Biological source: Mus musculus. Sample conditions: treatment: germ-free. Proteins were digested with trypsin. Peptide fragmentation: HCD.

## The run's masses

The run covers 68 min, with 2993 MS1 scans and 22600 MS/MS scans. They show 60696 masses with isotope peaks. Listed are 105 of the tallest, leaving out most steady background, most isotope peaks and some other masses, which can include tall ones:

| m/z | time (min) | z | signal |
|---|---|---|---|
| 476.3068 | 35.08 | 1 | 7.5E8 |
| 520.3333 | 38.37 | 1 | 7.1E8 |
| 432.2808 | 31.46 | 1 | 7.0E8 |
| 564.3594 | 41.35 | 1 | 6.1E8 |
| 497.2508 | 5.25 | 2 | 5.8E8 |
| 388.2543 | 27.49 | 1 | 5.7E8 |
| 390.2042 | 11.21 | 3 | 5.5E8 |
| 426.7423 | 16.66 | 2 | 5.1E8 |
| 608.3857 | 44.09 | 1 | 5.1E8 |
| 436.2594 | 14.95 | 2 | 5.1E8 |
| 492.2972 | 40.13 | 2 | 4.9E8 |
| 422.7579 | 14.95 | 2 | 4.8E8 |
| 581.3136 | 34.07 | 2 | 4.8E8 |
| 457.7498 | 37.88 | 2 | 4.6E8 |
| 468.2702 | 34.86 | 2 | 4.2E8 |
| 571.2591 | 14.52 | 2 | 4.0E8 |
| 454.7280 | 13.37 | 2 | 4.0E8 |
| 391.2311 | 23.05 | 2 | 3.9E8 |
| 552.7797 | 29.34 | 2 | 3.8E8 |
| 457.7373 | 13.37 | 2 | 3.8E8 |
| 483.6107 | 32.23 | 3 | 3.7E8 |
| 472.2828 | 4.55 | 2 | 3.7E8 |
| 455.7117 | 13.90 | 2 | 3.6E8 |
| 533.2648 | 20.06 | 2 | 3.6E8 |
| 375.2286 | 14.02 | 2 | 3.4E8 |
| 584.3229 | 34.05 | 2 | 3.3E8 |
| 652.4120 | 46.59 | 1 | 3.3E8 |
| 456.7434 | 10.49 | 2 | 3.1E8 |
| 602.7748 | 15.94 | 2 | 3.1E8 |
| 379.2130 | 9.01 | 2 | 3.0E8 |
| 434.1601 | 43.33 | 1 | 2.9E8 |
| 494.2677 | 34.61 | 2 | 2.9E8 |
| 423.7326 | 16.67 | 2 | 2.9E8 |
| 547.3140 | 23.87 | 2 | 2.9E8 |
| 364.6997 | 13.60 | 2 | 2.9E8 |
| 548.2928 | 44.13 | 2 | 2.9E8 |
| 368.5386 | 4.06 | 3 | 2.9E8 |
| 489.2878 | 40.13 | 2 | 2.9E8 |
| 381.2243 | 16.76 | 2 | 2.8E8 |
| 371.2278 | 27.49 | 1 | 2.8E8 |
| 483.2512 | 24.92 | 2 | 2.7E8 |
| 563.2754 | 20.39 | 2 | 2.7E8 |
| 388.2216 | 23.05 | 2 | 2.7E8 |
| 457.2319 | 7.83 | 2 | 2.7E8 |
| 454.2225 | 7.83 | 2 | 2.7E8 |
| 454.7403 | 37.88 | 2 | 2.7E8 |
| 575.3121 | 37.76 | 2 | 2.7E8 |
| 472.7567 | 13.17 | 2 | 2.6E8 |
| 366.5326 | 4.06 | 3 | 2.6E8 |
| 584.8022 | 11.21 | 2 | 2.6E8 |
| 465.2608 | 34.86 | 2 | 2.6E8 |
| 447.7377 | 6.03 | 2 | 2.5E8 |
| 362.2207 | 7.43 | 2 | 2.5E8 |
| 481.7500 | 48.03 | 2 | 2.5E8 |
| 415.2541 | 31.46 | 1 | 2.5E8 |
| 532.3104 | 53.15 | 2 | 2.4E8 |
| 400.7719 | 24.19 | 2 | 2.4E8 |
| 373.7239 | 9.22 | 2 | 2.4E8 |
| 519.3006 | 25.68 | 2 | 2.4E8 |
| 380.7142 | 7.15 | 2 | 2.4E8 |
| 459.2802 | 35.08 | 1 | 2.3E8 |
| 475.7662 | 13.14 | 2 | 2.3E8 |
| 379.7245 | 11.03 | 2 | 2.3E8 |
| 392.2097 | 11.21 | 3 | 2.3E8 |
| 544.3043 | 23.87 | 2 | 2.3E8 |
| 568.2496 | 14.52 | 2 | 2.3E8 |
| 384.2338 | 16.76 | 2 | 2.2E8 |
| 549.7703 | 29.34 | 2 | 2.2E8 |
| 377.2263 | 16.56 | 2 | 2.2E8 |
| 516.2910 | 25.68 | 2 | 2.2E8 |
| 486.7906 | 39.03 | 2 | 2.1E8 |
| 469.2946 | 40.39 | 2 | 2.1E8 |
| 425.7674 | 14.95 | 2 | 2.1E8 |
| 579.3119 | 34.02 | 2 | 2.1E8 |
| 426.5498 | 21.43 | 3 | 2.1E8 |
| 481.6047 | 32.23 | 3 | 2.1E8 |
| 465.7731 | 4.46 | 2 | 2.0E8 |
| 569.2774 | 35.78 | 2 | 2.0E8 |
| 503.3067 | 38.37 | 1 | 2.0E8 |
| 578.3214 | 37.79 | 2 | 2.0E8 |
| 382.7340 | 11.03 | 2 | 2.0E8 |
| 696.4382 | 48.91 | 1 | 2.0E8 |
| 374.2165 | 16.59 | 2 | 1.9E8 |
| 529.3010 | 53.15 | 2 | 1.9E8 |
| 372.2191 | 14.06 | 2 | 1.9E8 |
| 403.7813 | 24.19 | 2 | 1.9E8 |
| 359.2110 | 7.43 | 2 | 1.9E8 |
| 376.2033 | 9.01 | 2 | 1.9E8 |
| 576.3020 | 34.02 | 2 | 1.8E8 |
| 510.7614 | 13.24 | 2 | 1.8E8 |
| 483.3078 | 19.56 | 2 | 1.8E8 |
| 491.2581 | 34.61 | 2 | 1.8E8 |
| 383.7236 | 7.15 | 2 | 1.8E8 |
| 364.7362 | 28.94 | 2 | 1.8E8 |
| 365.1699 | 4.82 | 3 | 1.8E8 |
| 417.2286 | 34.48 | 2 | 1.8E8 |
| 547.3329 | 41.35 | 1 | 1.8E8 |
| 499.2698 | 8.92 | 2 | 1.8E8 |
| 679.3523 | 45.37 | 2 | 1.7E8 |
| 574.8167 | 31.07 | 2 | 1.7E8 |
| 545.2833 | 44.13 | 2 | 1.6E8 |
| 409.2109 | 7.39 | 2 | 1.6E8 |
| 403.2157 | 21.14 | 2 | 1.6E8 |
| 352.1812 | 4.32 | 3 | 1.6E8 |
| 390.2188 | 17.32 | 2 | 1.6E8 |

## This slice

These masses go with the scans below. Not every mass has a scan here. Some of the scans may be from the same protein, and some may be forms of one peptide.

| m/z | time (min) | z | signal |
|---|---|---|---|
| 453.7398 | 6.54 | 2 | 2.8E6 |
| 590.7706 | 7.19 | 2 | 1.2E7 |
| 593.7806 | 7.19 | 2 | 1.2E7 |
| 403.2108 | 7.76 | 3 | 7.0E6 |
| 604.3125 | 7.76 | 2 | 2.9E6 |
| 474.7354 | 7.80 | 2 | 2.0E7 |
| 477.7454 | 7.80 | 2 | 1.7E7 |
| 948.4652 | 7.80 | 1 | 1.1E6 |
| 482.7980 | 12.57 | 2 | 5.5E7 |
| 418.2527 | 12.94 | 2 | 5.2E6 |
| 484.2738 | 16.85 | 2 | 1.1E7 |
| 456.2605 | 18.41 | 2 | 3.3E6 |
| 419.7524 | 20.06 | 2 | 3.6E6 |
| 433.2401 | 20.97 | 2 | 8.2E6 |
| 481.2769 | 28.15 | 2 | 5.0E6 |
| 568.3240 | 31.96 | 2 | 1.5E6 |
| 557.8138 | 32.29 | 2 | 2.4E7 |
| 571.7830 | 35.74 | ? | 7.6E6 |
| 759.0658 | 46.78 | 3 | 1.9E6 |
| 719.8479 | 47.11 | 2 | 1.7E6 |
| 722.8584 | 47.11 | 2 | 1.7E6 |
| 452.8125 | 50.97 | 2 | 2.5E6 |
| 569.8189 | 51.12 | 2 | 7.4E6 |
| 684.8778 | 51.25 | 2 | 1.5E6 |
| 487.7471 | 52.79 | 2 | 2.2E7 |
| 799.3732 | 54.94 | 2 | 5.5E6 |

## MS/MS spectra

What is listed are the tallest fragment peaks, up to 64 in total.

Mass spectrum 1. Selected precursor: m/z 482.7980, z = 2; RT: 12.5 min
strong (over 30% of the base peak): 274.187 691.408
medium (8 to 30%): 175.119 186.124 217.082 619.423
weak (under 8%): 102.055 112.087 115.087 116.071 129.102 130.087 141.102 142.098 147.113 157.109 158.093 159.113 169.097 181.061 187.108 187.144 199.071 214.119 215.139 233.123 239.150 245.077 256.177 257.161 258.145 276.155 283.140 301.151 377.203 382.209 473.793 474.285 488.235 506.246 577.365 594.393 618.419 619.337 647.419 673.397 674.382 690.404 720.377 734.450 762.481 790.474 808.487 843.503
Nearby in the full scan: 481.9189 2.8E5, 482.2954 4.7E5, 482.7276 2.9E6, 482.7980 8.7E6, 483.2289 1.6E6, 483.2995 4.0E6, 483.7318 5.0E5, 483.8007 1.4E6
Matches: no confident match

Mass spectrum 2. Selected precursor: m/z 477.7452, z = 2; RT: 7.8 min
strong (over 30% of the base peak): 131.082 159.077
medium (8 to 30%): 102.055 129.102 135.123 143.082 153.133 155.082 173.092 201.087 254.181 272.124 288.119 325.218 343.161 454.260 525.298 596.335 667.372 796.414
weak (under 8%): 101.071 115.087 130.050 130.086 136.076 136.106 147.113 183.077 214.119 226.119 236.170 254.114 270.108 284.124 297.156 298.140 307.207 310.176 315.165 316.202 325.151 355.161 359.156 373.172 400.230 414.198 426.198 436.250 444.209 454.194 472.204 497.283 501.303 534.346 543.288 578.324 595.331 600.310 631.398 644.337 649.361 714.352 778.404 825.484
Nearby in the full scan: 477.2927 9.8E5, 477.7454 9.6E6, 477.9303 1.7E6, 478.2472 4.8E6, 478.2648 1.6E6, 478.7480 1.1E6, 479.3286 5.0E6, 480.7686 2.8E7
Matches: {"SAEAAAEATK[Label:13C(6)]": "very high, 99%"}
Protein: Triokinase/FMN cyclase (Tkfc, Q8VC30)
Assignments: imm(E) at 102.055; int(AA-CO) at 115.087; a2 at 131.082; y1-H2O at 135.123; y1-NH3 at 136.106; int(AA) at 143.082; y1 at 153.133; int(AT-H2O) at 155.082; b2 at 159.077; int(AT) at 173.092; int(AE-H2O) at 183.077; int(AE) at 201.087; int(AAA) at 214.119; y2-H2O at 236.170; int(AEA-H2O) at 254.114; y2 at 254.181; b3-H2O at 270.108; int(AEA) at 272.124; b3 at 288.119; y3-H2O at 307.207; y3 at 325.218; int(AEAA) at 343.161; b4 at 359.156; int(AEAT) at 373.172; y4-H2O at 436.250; y4 at 454.260; y5 at 525.298; y6-H2O at 578.324; y6 at 596.335; y7-H2O at 649.361; y7 at 667.372; y8-H2O at 778.404; y8 at 796.414

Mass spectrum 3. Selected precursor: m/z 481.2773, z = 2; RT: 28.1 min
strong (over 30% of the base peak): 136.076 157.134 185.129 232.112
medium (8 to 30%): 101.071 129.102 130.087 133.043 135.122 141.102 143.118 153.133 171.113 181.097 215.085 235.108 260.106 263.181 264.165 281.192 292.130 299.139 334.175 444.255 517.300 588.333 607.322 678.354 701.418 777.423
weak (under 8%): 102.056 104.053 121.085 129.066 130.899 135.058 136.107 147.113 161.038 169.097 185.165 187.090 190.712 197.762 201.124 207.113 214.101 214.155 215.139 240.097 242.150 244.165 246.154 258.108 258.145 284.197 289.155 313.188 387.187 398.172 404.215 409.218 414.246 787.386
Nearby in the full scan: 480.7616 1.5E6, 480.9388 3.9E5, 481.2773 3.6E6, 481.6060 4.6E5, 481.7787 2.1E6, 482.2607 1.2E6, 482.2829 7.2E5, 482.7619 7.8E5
Matches: {"ALVAYYQK[Label:13C(6)]": "very high, 99%"}
Protein: Small ribosomal subunit protein uS9 (Rps16, P14131)
Assignments: imm(Q) at 101.071; y1-H2O at 135.122; imm(Y) at 136.076; y1-NH3 at 136.107; int(VA-CO) at 143.118; y1 at 153.133; a2 at 157.134; int(VA) at 171.113; b2 at 185.129; int(AY-CO) at 207.113; int(AY) at 235.108; y2-H2O at 263.181; y2-NH3 at 264.165; y2 at 281.192; b3 at 284.197; int(YQ) at 292.130; int(VAY) at 334.175; int(AYY) at 398.172; y3 at 444.255; y4 at 607.322; y5 at 678.354; y6 at 777.423

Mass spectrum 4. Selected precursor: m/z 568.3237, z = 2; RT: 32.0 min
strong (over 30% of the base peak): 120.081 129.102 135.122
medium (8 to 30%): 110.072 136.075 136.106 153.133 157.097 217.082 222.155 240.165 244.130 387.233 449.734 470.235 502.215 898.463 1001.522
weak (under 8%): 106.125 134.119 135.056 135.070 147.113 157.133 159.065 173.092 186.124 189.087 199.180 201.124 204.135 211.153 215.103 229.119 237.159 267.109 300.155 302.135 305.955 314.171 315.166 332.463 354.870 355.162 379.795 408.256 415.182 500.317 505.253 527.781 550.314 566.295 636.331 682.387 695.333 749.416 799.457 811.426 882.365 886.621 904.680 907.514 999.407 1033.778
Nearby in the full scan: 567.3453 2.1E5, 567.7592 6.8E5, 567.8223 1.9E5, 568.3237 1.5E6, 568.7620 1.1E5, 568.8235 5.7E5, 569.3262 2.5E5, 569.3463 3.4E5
Matches: {"K[Label:13C(6)]SDVEAIFSK[Label:13C(6)]": "very high, 99%"}
Protein: Heterogeneous nuclear ribonucleoproteins C1/C2 (Hnrnpc, Q9Z204)
Assignments: imm(F) at 120.081; y1-H2O at 135.122; y1-NH3 at 136.106; y1 at 153.133; b2 at 222.155; y2 at 240.165; int(VEA) at 300.155; int(SDV) at 302.135; int(EAI) at 314.171; y3 at 387.233; int(DVEA) at 415.182; y4 at 500.317; b6 at 636.331; y6-H2O at 682.387; b7 at 749.416; y7 at 799.457; y9 at 1001.522

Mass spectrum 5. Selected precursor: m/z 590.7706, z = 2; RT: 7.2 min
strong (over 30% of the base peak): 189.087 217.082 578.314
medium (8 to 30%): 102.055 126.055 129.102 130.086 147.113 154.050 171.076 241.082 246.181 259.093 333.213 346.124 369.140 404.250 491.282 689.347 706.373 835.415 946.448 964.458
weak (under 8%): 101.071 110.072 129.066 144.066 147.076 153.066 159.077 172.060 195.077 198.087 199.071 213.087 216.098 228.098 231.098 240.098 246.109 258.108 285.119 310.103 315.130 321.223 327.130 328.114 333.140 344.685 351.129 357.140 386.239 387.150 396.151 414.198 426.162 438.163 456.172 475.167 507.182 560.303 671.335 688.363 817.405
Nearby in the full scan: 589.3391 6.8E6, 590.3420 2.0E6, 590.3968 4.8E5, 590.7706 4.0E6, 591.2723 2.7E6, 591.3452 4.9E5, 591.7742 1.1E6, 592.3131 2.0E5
Matches: {"SEEEQSSASVK": "very high, 99%"}
Protein: Heterogeneous nuclear ribonucleoproteins C1/C2 (Hnrnpc, Q9Z204)
Assignments: imm(Q) at 101.071; imm(E) at 102.055; y1-H2O at 129.102; y1-NH3 at 130.086; y1 at 147.113; int(SA) at 159.077; a2 at 189.087; int(QS-H2O) at 198.087; b2-H2O at 199.071; int(QS) at 216.098; b2 at 217.082; int(SSA-H2O) at 228.098; int(EE-CO) at 231.098; int(EQ-H2O) at 240.098; int(EE-H2O) at 241.082; int(SSA) at 246.109; y2 at 246.181; int(EQ) at 258.108; int(EE) at 259.093; b3-H2O at 328.114; int(SSAS) at 333.140; y3 at 333.213; y7-H2O(2+) at 344.685; b3 at 346.124; int(EEQ-H2O) at 369.140; y4-H2O at 386.239; int(EEQ) at 387.150; y4 at 404.250; b4 at 475.167; y5 at 491.282; y6-H2O at 560.303; y6 at 578.314; y7-H2O at 688.363; y7-NH3 at 689.347; y7 at 706.373; y8-H2O at 817.405; y8 at 835.415; y9-H2O at 946.448; y9 at 964.458

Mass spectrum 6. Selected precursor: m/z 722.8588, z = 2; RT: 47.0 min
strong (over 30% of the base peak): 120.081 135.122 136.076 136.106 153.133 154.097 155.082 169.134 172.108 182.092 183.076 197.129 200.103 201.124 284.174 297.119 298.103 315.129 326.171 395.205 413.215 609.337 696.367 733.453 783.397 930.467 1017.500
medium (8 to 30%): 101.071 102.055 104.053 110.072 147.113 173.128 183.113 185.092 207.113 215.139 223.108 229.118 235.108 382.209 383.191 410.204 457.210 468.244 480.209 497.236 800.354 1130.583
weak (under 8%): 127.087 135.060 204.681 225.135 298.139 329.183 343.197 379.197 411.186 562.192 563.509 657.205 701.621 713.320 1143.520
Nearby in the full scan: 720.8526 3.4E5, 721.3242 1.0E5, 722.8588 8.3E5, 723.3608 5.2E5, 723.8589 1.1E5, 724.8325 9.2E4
Matches: {"QADLSFSSPVEMK[Label:13C(6)]": "very high, 99%"}
Protein: Heterogeneous nuclear ribonucleoproteins C1/C2 (Hnrnpc, Q9Z204)
Assignments: a1 at 101.071; imm(E) at 102.055; imm(M) at 104.053; imm(F) at 120.081; y1-H2O at 135.122; y1-NH3 at 136.106; y1 at 153.133; int(PV-CO) at 169.134; a2 at 172.108; int(LS-CO) at 173.128; b2-H2O at 182.092; b2-NH3 at 183.076; int(LS-H2O) at 183.113; int(SP) at 185.092; int(PV) at 197.129; b2 at 200.103; int(LS) at 201.124; int(SF-CO) at 207.113; int(DL) at 229.118; int(SF) at 235.108; y2 at 284.174; b3-H2O at 297.119; b3-NH3 at 298.103; b3 at 315.129; int(PVE) at 326.171; y3-H2O at 395.205; b4-H2O at 410.204; b4-NH3 at 411.186; y3 at 413.215; int(PVEM) at 457.210; b5-H2O at 497.236; y5 at 609.337; y6 at 696.367; y7 at 783.397; y8 at 930.467; y9 at 1017.500; y10 at 1130.583; b11-H2O at 1143.520

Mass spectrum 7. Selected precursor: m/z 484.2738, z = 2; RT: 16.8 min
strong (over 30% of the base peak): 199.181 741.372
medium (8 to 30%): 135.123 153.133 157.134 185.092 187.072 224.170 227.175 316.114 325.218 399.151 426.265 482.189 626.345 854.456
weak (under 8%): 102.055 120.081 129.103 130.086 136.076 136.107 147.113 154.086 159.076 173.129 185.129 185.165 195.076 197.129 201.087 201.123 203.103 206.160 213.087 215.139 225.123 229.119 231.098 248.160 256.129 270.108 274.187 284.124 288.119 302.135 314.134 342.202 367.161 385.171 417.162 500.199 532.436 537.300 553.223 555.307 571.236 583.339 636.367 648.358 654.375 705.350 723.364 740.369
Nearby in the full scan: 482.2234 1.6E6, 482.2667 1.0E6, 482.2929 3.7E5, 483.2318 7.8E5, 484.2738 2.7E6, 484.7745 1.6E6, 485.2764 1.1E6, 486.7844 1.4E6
Matches: {"LIDAETTAK[Label:13C(6)]": "very high, 99%"}
Protein: Triokinase/FMN cyclase (Tkfc, Q8VC30)
Assignments: imm(E) at 102.055; y1-H2O at 135.123; y1-NH3 at 136.107; y1 at 153.133; int(DA-CO) at 159.076; int(TT-H2O) at 185.092; int(DA) at 187.072; a2 at 199.181; int(AE) at 201.087; int(ID-CO) at 201.123; int(TT) at 203.103; y2-H2O at 206.160; int(ET-H2O) at 213.087; y2 at 224.170; b2 at 227.175; int(ID) at 229.119; int(ET) at 231.098; int(AET-H2O) at 284.124; int(AET) at 302.135; int(DAE) at 316.114; y3 at 325.218; b3 at 342.202; int(DAET) at 417.162; y4 at 426.265; y5-H2O at 537.300; y5 at 555.307; y6 at 626.345; y7-H2O at 723.364; y7 at 741.372; y8 at 854.456

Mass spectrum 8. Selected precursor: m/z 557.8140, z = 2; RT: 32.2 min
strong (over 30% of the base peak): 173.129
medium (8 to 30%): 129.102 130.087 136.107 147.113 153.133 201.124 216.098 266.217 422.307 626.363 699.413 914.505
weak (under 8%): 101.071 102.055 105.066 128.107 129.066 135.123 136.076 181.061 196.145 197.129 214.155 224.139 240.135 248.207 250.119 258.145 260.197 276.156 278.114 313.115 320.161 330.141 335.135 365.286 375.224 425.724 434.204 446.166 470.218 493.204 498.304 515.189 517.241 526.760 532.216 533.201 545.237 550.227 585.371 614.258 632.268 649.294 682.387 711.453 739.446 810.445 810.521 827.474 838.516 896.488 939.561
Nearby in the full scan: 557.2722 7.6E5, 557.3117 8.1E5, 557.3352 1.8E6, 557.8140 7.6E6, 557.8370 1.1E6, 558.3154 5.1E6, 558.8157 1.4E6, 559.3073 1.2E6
Matches: {"SLSQNYGVLK[Label:13C(6)]": "very high, 99%"}
Protein: Peroxiredoxin-2 (Prdx2, Q61171)
Assignments: imm(Q) at 101.071; y1-H2O at 135.123; imm(Y) at 136.076; y1-NH3 at 136.107; y1 at 153.133; a2 at 173.129; b2 at 201.124; int(SQ) at 216.098; y2-H2O at 248.207; int(NY-CO) at 250.119; y2 at 266.217; int(NY) at 278.114; int(YGV) at 320.161; int(SQN) at 330.141; int(NYG) at 335.135; y3 at 365.286; y4 at 422.307; int(NYGV) at 434.204; int(SQNY) at 493.204; y5 at 585.371; y6-NH3 at 682.387; y6 at 699.413; y7-NH3 at 810.445; y7 at 827.474; y8-H2O at 896.488; y8 at 914.505

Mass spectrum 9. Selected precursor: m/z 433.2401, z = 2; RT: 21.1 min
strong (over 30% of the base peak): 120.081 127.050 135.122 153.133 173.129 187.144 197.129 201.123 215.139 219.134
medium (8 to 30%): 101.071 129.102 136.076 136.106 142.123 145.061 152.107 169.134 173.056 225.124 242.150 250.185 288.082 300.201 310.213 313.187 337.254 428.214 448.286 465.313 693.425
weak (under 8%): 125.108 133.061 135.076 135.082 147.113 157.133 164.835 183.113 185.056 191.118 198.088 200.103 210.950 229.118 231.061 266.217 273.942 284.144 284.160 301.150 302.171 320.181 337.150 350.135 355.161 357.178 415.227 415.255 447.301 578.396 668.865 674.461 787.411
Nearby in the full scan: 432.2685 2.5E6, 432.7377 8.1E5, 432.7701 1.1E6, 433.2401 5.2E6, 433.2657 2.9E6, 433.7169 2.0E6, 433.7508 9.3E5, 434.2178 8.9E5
Matches: {"GDDLQAIK[Label:13C(6)]": "very high, 99%"}
Protein: Heterogeneous nuclear ribonucleoproteins C1/C2 (Hnrnpc, Q9Z204)
Assignments: imm(Q) at 101.071; y1-H2O at 135.122; y1-NH3 at 136.106; a2 at 145.061; y1 at 153.133; b2 at 173.056; y2 at 266.217; b3 at 288.082; y3 at 337.254; y4-H2O at 447.301; y4-NH3 at 448.286; y4 at 465.313; y5 at 578.396; y6 at 693.425

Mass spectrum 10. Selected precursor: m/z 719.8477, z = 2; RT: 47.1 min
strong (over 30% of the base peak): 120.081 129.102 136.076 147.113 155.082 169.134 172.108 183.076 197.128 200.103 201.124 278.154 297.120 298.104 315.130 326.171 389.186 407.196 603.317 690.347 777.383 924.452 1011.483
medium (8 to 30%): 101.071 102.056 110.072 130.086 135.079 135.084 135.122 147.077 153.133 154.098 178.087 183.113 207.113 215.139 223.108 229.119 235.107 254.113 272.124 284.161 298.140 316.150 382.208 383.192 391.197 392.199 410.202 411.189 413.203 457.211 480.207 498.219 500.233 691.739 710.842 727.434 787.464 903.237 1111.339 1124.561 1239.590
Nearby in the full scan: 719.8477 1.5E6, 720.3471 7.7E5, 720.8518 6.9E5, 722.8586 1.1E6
Compared with scan 6, the neutral mass is about 6.02 Da lighter. The peaks in common include scan 6's b2 and b3. Shifted by that mass: scan 6's y1 to 147.113, y2 to 278.154, y3 to 407.196, y5 to 603.317, y6 to 690.347.
Matches: {"QADLSFSSPVEMK": "very high, 99%"}
Protein: Heterogeneous nuclear ribonucleoproteins C1/C2 (Hnrnpc, Q9Z204)
Assignments: a1 at 101.071; imm(E) at 102.056; imm(F) at 120.081; y1-H2O at 129.102; y1-NH3 at 130.086; y1 at 147.113; int(PV-CO) at 169.134; a2 at 172.108; b2-NH3 at 183.076; int(LS-H2O) at 183.113; int(PV) at 197.128; b2 at 200.103; int(LS) at 201.124; int(SF-CO) at 207.113; int(DL) at 229.119; int(SF) at 235.107; int(SSP-H2O) at 254.113; int(SSP) at 272.124; y2 at 278.154; int(SPV) at 284.161; b3-H2O at 297.120; b3-NH3 at 298.104; int(DLS-H2O) at 298.140; b3 at 315.130; int(DLS) at 316.150; int(PVE) at 326.171; y3-H2O at 389.186; y3 at 407.196; b4-H2O at 410.202; b4-NH3 at 411.189; int(SPVE) at 413.203; int(PVEM) at 457.211; b5-NH3 at 498.219; y5 at 603.317; y6 at 690.347; prec-H2O(2+) at 710.842; y7 at 777.383; y8 at 924.452; y9 at 1011.483; y10 at 1124.561; y11 at 1239.590

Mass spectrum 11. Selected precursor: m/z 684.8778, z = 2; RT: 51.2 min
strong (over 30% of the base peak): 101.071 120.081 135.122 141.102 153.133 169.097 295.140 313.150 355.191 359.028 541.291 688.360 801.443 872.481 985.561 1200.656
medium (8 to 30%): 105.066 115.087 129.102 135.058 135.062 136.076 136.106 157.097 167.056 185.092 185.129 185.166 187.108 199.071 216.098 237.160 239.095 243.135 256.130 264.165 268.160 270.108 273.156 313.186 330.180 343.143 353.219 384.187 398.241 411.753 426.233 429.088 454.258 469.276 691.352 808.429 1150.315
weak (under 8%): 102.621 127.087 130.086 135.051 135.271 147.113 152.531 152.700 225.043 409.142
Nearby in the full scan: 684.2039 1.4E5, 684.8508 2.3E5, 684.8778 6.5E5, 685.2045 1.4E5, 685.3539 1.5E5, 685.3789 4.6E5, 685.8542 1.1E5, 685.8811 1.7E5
Matches: {"APSQLALFSVSDK[Label:13C(6)]": "very high, 99%"}
Protein: Bifunctional purine biosynthesis protein ATIC (Atic, Q9CWJ9)
Assignments: imm(Q) at 101.071; imm(F) at 120.081; y1-H2O at 135.122; y1-NH3 at 136.106; a2 at 141.102; y1 at 153.133; int(PS-CO) at 157.097; b2 at 169.097; int(PS) at 185.092; int(LA) at 185.129; int(SV) at 187.108; int(SQ) at 216.098; b3 at 256.130; y2 at 268.160; int(PSQ-H2O) at 295.140; int(PSQ) at 313.150; int(QLA) at 313.186; y3 at 355.191; b4 at 384.187; int(PSQL) at 426.233; y4 at 454.258; y5 at 541.291; y6 at 688.360; y7 at 801.443; y8 at 872.481; y9 at 985.561; y11 at 1200.656

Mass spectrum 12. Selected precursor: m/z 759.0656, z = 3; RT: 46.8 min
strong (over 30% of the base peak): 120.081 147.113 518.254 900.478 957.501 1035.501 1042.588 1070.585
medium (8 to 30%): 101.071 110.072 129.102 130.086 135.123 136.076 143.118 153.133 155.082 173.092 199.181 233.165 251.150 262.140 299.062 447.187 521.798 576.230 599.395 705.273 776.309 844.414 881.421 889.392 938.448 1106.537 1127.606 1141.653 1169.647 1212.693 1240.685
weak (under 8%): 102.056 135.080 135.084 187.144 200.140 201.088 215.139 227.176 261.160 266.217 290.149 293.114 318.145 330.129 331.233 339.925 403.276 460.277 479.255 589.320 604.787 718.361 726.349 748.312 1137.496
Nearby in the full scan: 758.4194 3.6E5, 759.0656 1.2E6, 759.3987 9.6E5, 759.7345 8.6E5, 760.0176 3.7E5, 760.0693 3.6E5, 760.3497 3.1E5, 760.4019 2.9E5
Matches: {"IISREVSDGIVAPGYEEEALK": "very high, 99%"}
Protein: Bifunctional purine biosynthesis protein ATIC (Atic, Q9CWJ9)
Assignments: imm(E) at 102.056; y1-H2O at 129.102; y1-NH3 at 130.086; imm(Y) at 136.076; y1 at 147.113; int(PG) at 155.082; int(EA-CO) at 173.092; a2 at 199.181; int(EA) at 201.088; b2 at 227.176; int(YE) at 293.114; int(PGY) at 318.145; int(EEA) at 330.129; y3 at 331.233; int(PGYE) at 447.187; y4 at 460.277; b9(2+) at 479.255; y9(2+) at 518.254; int(PGYEE) at 576.230; y5 at 589.320; int(PGYEEE) at 705.273; y6 at 718.361; y7 at 881.421; b8 at 900.478; y8 at 938.448; b9 at 957.501; y9 at 1035.501; a10 at 1042.588; b10 at 1070.585; y10 at 1106.537; a11 at 1141.653; b11 at 1169.647; a12 at 1212.693; b12 at 1240.685

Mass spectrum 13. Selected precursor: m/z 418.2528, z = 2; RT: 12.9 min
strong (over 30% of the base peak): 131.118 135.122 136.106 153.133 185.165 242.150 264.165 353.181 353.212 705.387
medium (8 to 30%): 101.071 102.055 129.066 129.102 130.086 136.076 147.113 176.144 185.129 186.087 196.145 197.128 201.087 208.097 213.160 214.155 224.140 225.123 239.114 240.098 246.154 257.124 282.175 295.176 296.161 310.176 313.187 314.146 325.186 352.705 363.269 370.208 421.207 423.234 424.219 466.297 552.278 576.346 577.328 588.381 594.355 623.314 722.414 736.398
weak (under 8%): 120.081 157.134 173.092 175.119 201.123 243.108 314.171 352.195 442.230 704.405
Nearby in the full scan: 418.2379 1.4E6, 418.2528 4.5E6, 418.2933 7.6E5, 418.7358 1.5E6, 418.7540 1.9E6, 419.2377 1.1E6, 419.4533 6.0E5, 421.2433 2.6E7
Matches: {"LQQLAEK[Label:13C(6)]": "very high, 99%"}
Protein: UDP-N-acetylhexosamine pyrophosphorylase (Uap1, Q91YN5) (or a close relative)
Assignments: imm(Q) at 101.071; imm(E) at 102.055; y1-H2O at 135.122; y1-NH3 at 136.106; y1 at 153.133; int(LA-CO) at 157.134; int(AE-CO) at 173.092; int(LA) at 185.129; int(AE) at 201.087; a2 at 214.155; b2-H2O at 224.140; b2-NH3 at 225.123; b2 at 242.150; int(QQ) at 257.124; y2-H2O at 264.165; y2 at 282.175; int(LAE-H2O) at 296.161; int(QLA) at 313.187; int(LAE) at 314.171; b3-H2O at 352.195; y6-H2O(2+) at 352.705; b3-NH3 at 353.181; y3 at 353.212; b3 at 370.208; int(QLAE) at 442.230; y4 at 466.297; y5-H2O at 576.346; y5-NH3 at 577.328; y5 at 594.355; y6-H2O at 704.405; y6-NH3 at 705.387; y6 at 722.414

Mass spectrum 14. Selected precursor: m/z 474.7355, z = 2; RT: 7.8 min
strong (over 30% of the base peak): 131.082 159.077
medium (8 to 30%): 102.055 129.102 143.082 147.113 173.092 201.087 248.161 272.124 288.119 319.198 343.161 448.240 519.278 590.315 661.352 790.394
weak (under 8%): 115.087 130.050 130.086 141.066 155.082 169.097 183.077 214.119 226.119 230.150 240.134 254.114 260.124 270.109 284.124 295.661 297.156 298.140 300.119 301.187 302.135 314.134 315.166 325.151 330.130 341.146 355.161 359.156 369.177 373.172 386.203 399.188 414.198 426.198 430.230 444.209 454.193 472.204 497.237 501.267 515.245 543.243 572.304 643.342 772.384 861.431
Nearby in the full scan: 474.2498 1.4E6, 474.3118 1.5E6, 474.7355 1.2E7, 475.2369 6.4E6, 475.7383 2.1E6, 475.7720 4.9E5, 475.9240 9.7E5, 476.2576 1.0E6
Relative to scan 2, the neutral mass is about 6.02 Da lighter. Recurring here: that scan's b2, b3 and b4. Moved by the same mass: that scan's y1 to 147.113, y2 to 248.161, y3 to 319.198, y4 to 448.240, y5 to 519.278.
Matches: {"SAEAAAEATK": "very high, 99%"}
Protein: Triokinase/FMN cyclase (Tkfc, Q8VC30)
Assignments: imm(E) at 102.055; int(AA-CO) at 115.087; y1-H2O at 129.102; y1-NH3 at 130.086; a2 at 131.082; b2-H2O at 141.066; int(AA) at 143.082; y1 at 147.113; int(AT-H2O) at 155.082; b2 at 159.077; int(AT) at 173.092; int(AE-H2O) at 183.077; int(AE) at 201.087; int(AAA) at 214.119; y2-H2O at 230.150; y2 at 248.161; int(AEA-H2O) at 254.114; a3 at 260.124; b3-H2O at 270.109; int(AEA) at 272.124; int(EAT-H2O) at 284.124; b3 at 288.119; y6(2+) at 295.661; y3-H2O at 301.187; int(EAT) at 302.135; y3 at 319.198; b4-H2O at 341.146; int(AEAA) at 343.161; b4 at 359.156; int(AEAT) at 373.172; y4-H2O at 430.230; y4 at 448.240; y5-H2O at 501.267; y5 at 519.278; y6-H2O at 572.304; y6 at 590.315; y7-H2O at 643.342; y7 at 661.352; y8-H2O at 772.384; y8 at 790.394; y9 at 861.431

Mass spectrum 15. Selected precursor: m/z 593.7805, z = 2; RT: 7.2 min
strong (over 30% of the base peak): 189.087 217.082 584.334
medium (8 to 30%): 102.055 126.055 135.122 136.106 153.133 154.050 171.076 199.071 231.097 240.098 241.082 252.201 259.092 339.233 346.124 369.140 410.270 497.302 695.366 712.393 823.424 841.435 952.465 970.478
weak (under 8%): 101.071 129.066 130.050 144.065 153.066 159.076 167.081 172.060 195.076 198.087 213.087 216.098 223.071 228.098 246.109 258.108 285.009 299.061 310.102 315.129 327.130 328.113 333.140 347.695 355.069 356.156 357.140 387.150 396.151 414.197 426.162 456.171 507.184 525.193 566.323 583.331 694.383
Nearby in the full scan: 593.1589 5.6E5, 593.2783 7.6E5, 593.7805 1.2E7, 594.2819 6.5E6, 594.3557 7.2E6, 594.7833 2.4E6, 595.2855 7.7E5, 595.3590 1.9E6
Relative to scan 5, the neutral mass is about 6.02 Da heavier. The peaks in common include that scan's b2 and b3. Shifted by that mass: that scan's y1 to 153.133, y2 to 252.201, y3 to 339.233, y4 to 410.270, y5 to 497.302.
Matches: {"SEEEQSSASVK[Label:13C(6)]": "very high, 99%"}
Protein: Heterogeneous nuclear ribonucleoproteins C1/C2 (Hnrnpc, Q9Z204)
Assignments: imm(Q) at 101.071; imm(E) at 102.055; y1-H2O at 135.122; y1-NH3 at 136.106; y1 at 153.133; int(SA) at 159.076; a2 at 189.087; int(QS-H2O) at 198.087; b2-H2O at 199.071; int(QS) at 216.098; b2 at 217.082; int(SSA-H2O) at 228.098; int(EE-CO) at 231.097; int(EQ-H2O) at 240.098; int(EE-H2O) at 241.082; int(SSA) at 246.109; y2 at 252.201; int(EQ) at 258.108; int(EE) at 259.092; b3-H2O at 328.113; int(SSAS) at 333.140; y3 at 339.233; b3 at 346.124; y7-H2O(2+) at 347.695; int(EEQ-H2O) at 369.140; int(EEQ) at 387.150; y4 at 410.270; y5 at 497.302; y6-H2O at 566.323; y6 at 584.334; y7-H2O at 694.383; y7-NH3 at 695.366; y7 at 712.393; y8-H2O at 823.424; y8 at 841.435; y9-H2O at 952.465; y9 at 970.478

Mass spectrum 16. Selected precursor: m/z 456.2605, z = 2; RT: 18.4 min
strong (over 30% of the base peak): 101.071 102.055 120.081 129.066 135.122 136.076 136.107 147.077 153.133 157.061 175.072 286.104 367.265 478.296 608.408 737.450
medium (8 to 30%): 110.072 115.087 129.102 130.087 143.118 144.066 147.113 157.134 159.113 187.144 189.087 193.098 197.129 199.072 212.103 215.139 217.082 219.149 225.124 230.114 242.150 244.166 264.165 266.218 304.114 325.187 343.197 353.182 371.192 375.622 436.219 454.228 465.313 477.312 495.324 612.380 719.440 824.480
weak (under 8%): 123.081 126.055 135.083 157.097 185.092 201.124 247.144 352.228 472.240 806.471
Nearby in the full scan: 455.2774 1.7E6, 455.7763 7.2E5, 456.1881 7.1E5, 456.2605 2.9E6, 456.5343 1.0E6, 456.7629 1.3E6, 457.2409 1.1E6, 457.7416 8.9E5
Matches: {"SSELQTIK[Label:13C(6)]": "very high, 99%"}
Protein: RNA-binding protein Raly (Raly, Q64012)
Assignments: imm(Q) at 101.071; imm(E) at 102.055; y1-H2O at 135.122; y1-NH3 at 136.107; a2 at 147.077; y1 at 153.133; b2-H2O at 157.061; b2 at 175.072; y2 at 266.218; b3-H2O at 286.104; b3 at 304.114; int(LQT-H2O) at 325.187; int(LQT) at 343.197; int(ELQ-H2O) at 353.182; y3 at 367.265; int(ELQ) at 371.192; int(ELQT) at 472.240; y4-H2O at 477.312; y4-NH3 at 478.296; y4 at 495.324; y5 at 608.408; y6-H2O at 719.440; y6 at 737.450; y7-H2O at 806.471; y7 at 824.480

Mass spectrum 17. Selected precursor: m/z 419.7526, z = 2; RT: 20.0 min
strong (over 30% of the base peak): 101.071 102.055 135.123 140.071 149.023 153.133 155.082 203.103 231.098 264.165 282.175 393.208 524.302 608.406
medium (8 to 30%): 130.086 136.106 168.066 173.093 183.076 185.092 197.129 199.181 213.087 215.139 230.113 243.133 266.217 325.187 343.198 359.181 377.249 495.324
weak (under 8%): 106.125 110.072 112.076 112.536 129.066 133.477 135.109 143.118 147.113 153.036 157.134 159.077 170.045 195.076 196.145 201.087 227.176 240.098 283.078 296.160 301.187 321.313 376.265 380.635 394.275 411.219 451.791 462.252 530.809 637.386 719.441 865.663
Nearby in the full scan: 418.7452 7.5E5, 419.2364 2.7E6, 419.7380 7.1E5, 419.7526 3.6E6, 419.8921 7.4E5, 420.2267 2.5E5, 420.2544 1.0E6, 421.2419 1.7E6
Matches: {"TELTQIK[Label:13C(6)]": "very high, 99%"}
Protein: RNA-binding protein Raly (Raly, Q64012)
Assignments: imm(Q) at 101.071; imm(E) at 102.055; y1-H2O at 135.123; y1-NH3 at 136.106; y1 at 153.133; a2 at 203.103; b2-H2O at 213.087; b2 at 231.098; y2 at 266.217; int(LTQ-H2O) at 325.187; int(LTQ) at 343.198; y3-H2O at 376.265; y3-NH3 at 377.249; y3 at 394.275; y4 at 495.324; y5 at 608.406; y6-H2O at 719.441

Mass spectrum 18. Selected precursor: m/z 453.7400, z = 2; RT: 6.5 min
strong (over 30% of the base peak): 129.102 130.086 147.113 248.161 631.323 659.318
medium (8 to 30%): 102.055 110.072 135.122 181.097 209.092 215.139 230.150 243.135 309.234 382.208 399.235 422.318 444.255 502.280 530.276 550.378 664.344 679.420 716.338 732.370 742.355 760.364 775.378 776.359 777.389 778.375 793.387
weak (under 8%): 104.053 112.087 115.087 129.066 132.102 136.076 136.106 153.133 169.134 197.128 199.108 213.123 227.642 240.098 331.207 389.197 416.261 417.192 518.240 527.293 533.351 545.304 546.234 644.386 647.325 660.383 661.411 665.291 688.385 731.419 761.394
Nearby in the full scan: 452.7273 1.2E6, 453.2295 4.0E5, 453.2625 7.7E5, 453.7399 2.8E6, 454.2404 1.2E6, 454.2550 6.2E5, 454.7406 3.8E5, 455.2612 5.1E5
Matches: {"LERMETK": "very high, 99%"}
Protein: Cytosolic acyl coenzyme A thioester hydrolase (Acot7, Q91V12)
Assignments: imm(E) at 102.055; imm(M) at 104.053; imm(R-NH3) at 112.087; y1-H2O at 129.102; y1-NH3 at 130.086; y1 at 147.113; a2 at 215.139; y2-H2O at 230.150; b2 at 243.135; y2 at 248.161; b3-NH3 at 382.208; b3 at 399.235; int(ERM) at 417.192; a4 at 502.280; int(RMET) at 518.240; b4 at 530.276; int(ERME) at 546.234; a5 at 631.323; b5 at 659.318; y5 at 664.344; a6 at 732.370; b6-H2O at 742.355; b6 at 760.364; y6-H2O at 775.378; y6-NH3 at 776.359; y6 at 793.387

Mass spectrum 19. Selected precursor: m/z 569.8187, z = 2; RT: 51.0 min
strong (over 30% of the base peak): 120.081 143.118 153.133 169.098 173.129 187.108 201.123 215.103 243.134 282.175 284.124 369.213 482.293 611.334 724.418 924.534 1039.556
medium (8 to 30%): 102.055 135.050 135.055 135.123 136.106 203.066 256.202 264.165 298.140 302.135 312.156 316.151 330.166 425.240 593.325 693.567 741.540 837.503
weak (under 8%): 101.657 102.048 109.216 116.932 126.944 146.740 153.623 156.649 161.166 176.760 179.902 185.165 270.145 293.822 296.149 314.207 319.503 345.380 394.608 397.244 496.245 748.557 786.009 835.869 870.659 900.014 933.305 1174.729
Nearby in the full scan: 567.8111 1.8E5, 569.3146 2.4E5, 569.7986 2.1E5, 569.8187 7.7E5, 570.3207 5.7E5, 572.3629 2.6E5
Matches: {"VDSLLESLEK[Label:13C(6)]": "very high, 99%"}
Protein: Heterogeneous nuclear ribonucleoproteins C1/C2 (Hnrnpc, Q9Z204)
Assignments: imm(E) at 102.055; y1-H2O at 135.123; y1-NH3 at 136.106; y1 at 153.133; int(SL-CO) at 173.129; a2 at 187.108; int(SL) at 201.123; int(DS) at 203.066; b2 at 215.103; int(LE) at 243.134; y2-H2O at 264.165; y2 at 282.175; b3-H2O at 284.124; int(DSL-H2O) at 298.140; b3 at 302.135; int(LES-H2O) at 312.156; int(SLL) at 314.207; int(DSL) at 316.151; int(LES) at 330.166; y4 at 482.293; y5-H2O at 593.325; y5 at 611.334; y6 at 724.418; y7 at 837.503; y8 at 924.534; y9 at 1039.556

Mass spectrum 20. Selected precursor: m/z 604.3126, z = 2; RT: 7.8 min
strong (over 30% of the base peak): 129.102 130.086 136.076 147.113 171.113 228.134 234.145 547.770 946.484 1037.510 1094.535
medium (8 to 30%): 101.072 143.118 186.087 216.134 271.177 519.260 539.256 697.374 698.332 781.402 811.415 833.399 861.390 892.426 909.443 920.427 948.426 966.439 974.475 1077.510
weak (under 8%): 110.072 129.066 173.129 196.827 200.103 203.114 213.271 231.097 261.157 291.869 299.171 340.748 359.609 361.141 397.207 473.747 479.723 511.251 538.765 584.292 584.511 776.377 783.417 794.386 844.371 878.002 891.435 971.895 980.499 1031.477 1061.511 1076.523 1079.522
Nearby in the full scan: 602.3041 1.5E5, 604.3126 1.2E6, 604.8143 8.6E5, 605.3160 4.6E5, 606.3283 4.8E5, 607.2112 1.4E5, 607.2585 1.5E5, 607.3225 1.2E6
Matches: {"IGGAQNRNYSK": "very high, 99%"}
Protein: Macrophage migration inhibitory factor (Mif, P34884)
Assignments: imm(Q) at 101.072; int(GA) at 129.066; y1-H2O at 129.102; y1-NH3 at 130.086; imm(Y) at 136.076; a2 at 143.118; y1 at 147.113; b2 at 171.113; int(GGA) at 186.087; int(AQ) at 200.103; y2-H2O at 216.134; b3 at 228.134; y2 at 234.145; a4 at 271.177; b4 at 299.171; y3 at 397.207; y4 at 511.251; y9(2+) at 519.260; y10-H2O(2+) at 538.765; y10-NH3(2+) at 539.256; y10(2+) at 547.770; b7 at 697.374; y6 at 781.402; a8 at 783.417; b8-NH3 at 794.386; b8 at 811.415; y7-H2O at 891.435; y7-NH3 at 892.426; a9 at 946.484; b9 at 974.475; y8 at 980.499; y9 at 1037.510; b10 at 1061.511; y10-H2O at 1076.523; y10-NH3 at 1077.510; y10 at 1094.535

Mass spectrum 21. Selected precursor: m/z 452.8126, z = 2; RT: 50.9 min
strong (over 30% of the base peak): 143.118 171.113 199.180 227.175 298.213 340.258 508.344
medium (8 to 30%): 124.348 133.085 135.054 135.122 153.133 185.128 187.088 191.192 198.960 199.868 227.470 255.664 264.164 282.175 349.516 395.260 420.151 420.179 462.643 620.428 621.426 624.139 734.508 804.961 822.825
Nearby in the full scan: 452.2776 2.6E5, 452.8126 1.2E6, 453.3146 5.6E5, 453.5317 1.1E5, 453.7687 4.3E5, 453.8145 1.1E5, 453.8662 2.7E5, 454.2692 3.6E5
Matches: {"VALLLLEK[Label:13C(6)]": "very high, 99%"}
Protein: Mitochondrial inner membrane m-AAA protease component AFG3L2 (Afg3l2, Q8JZQ2) (or a close relative)
Assignments: y1-H2O at 135.122; a2 at 143.118; y1 at 153.133; b2 at 171.113; y2-H2O at 264.164; y2 at 282.175; int(ALL) at 298.213; int(LLL) at 340.258; y3 at 395.260; y4 at 508.344; y5 at 621.426; y6 at 734.508

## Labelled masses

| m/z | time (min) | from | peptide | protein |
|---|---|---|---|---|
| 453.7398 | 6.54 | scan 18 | LERMETK | Acot7 |
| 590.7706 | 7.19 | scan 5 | SEEEQSSASVK | Hnrnpc |
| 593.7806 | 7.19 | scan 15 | SEEEQSSASVK[Label:13C(6)] | Hnrnpc |
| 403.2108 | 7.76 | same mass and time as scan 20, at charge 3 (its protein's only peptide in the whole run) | IGGAQNRNYSK | Mif (rests on one peptide) |
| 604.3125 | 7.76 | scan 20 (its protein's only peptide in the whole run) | IGGAQNRNYSK | Mif (rests on one peptide) |
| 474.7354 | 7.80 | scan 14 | SAEAAAEATK | Tkfc |
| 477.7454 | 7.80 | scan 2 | SAEAAAEATK[Label:13C(6)] | Tkfc |
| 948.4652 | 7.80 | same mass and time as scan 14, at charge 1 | SAEAAAEATK | Tkfc |
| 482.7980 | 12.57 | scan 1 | unknown | - |
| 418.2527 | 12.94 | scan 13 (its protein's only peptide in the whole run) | LQQLAEK[Label:13C(6)] | Uap1 (or a close relative) (rests on one peptide) |
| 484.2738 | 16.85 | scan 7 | LIDAETTAK[Label:13C(6)] | Tkfc |
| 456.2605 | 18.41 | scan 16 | SSELQTIK[Label:13C(6)] | Raly |
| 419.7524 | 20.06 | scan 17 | TELTQIK[Label:13C(6)] | Raly |
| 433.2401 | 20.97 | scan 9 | GDDLQAIK[Label:13C(6)] | Hnrnpc |
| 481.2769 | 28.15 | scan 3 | ALVAYYQK[Label:13C(6)] | Rps16 |
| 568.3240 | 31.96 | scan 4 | K[Label:13C(6)]SDVEAIFSK[Label:13C(6)] | Hnrnpc |
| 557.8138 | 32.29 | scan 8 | SLSQNYGVLK[Label:13C(6)] | Prdx2 |
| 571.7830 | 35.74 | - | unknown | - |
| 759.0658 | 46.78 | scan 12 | IISREVSDGIVAPGYEEEALK | Atic |
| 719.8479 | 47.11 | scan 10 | QADLSFSSPVEMK | Hnrnpc |
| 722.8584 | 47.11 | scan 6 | QADLSFSSPVEMK[Label:13C(6)] | Hnrnpc |
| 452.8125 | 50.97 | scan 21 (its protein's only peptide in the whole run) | VALLLLEK[Label:13C(6)] | Afg3l2 (or a close relative) (rests on one peptide) |
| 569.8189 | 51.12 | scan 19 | VDSLLESLEK[Label:13C(6)] | Hnrnpc |
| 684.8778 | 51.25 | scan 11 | APSQLALFSVSDK[Label:13C(6)] | Atic |
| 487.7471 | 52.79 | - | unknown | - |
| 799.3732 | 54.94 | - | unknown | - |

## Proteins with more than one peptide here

- Scans 2, 7 and 14: 2 peptides of Triokinase/FMN cyclase (Tkfc, Q8VC30). These scans cover residues 326-334 and 526-535 of its 578 residues.
- Scans 4, 5, 6, 9, 10, 15 and 19: 5 peptides of Heterogeneous nuclear ribonucleoproteins C1/C2 (Hnrnpc, Q9Z204). These scans cover residues 30-39, 191-198, 208-217, 225-237 and 241-251 of its 313 residues.
- Scans 11 and 12: 2 peptides of Bifunctional purine biosynthesis protein ATIC (Atic, Q9CWJ9). These scans cover residues 2-14 and 332-352 of its 592 residues.
- Scans 16 and 17: 2 peptides of RNA-binding protein Raly (Raly, Q64012). These scans cover residues 184-198 of its 312 residues.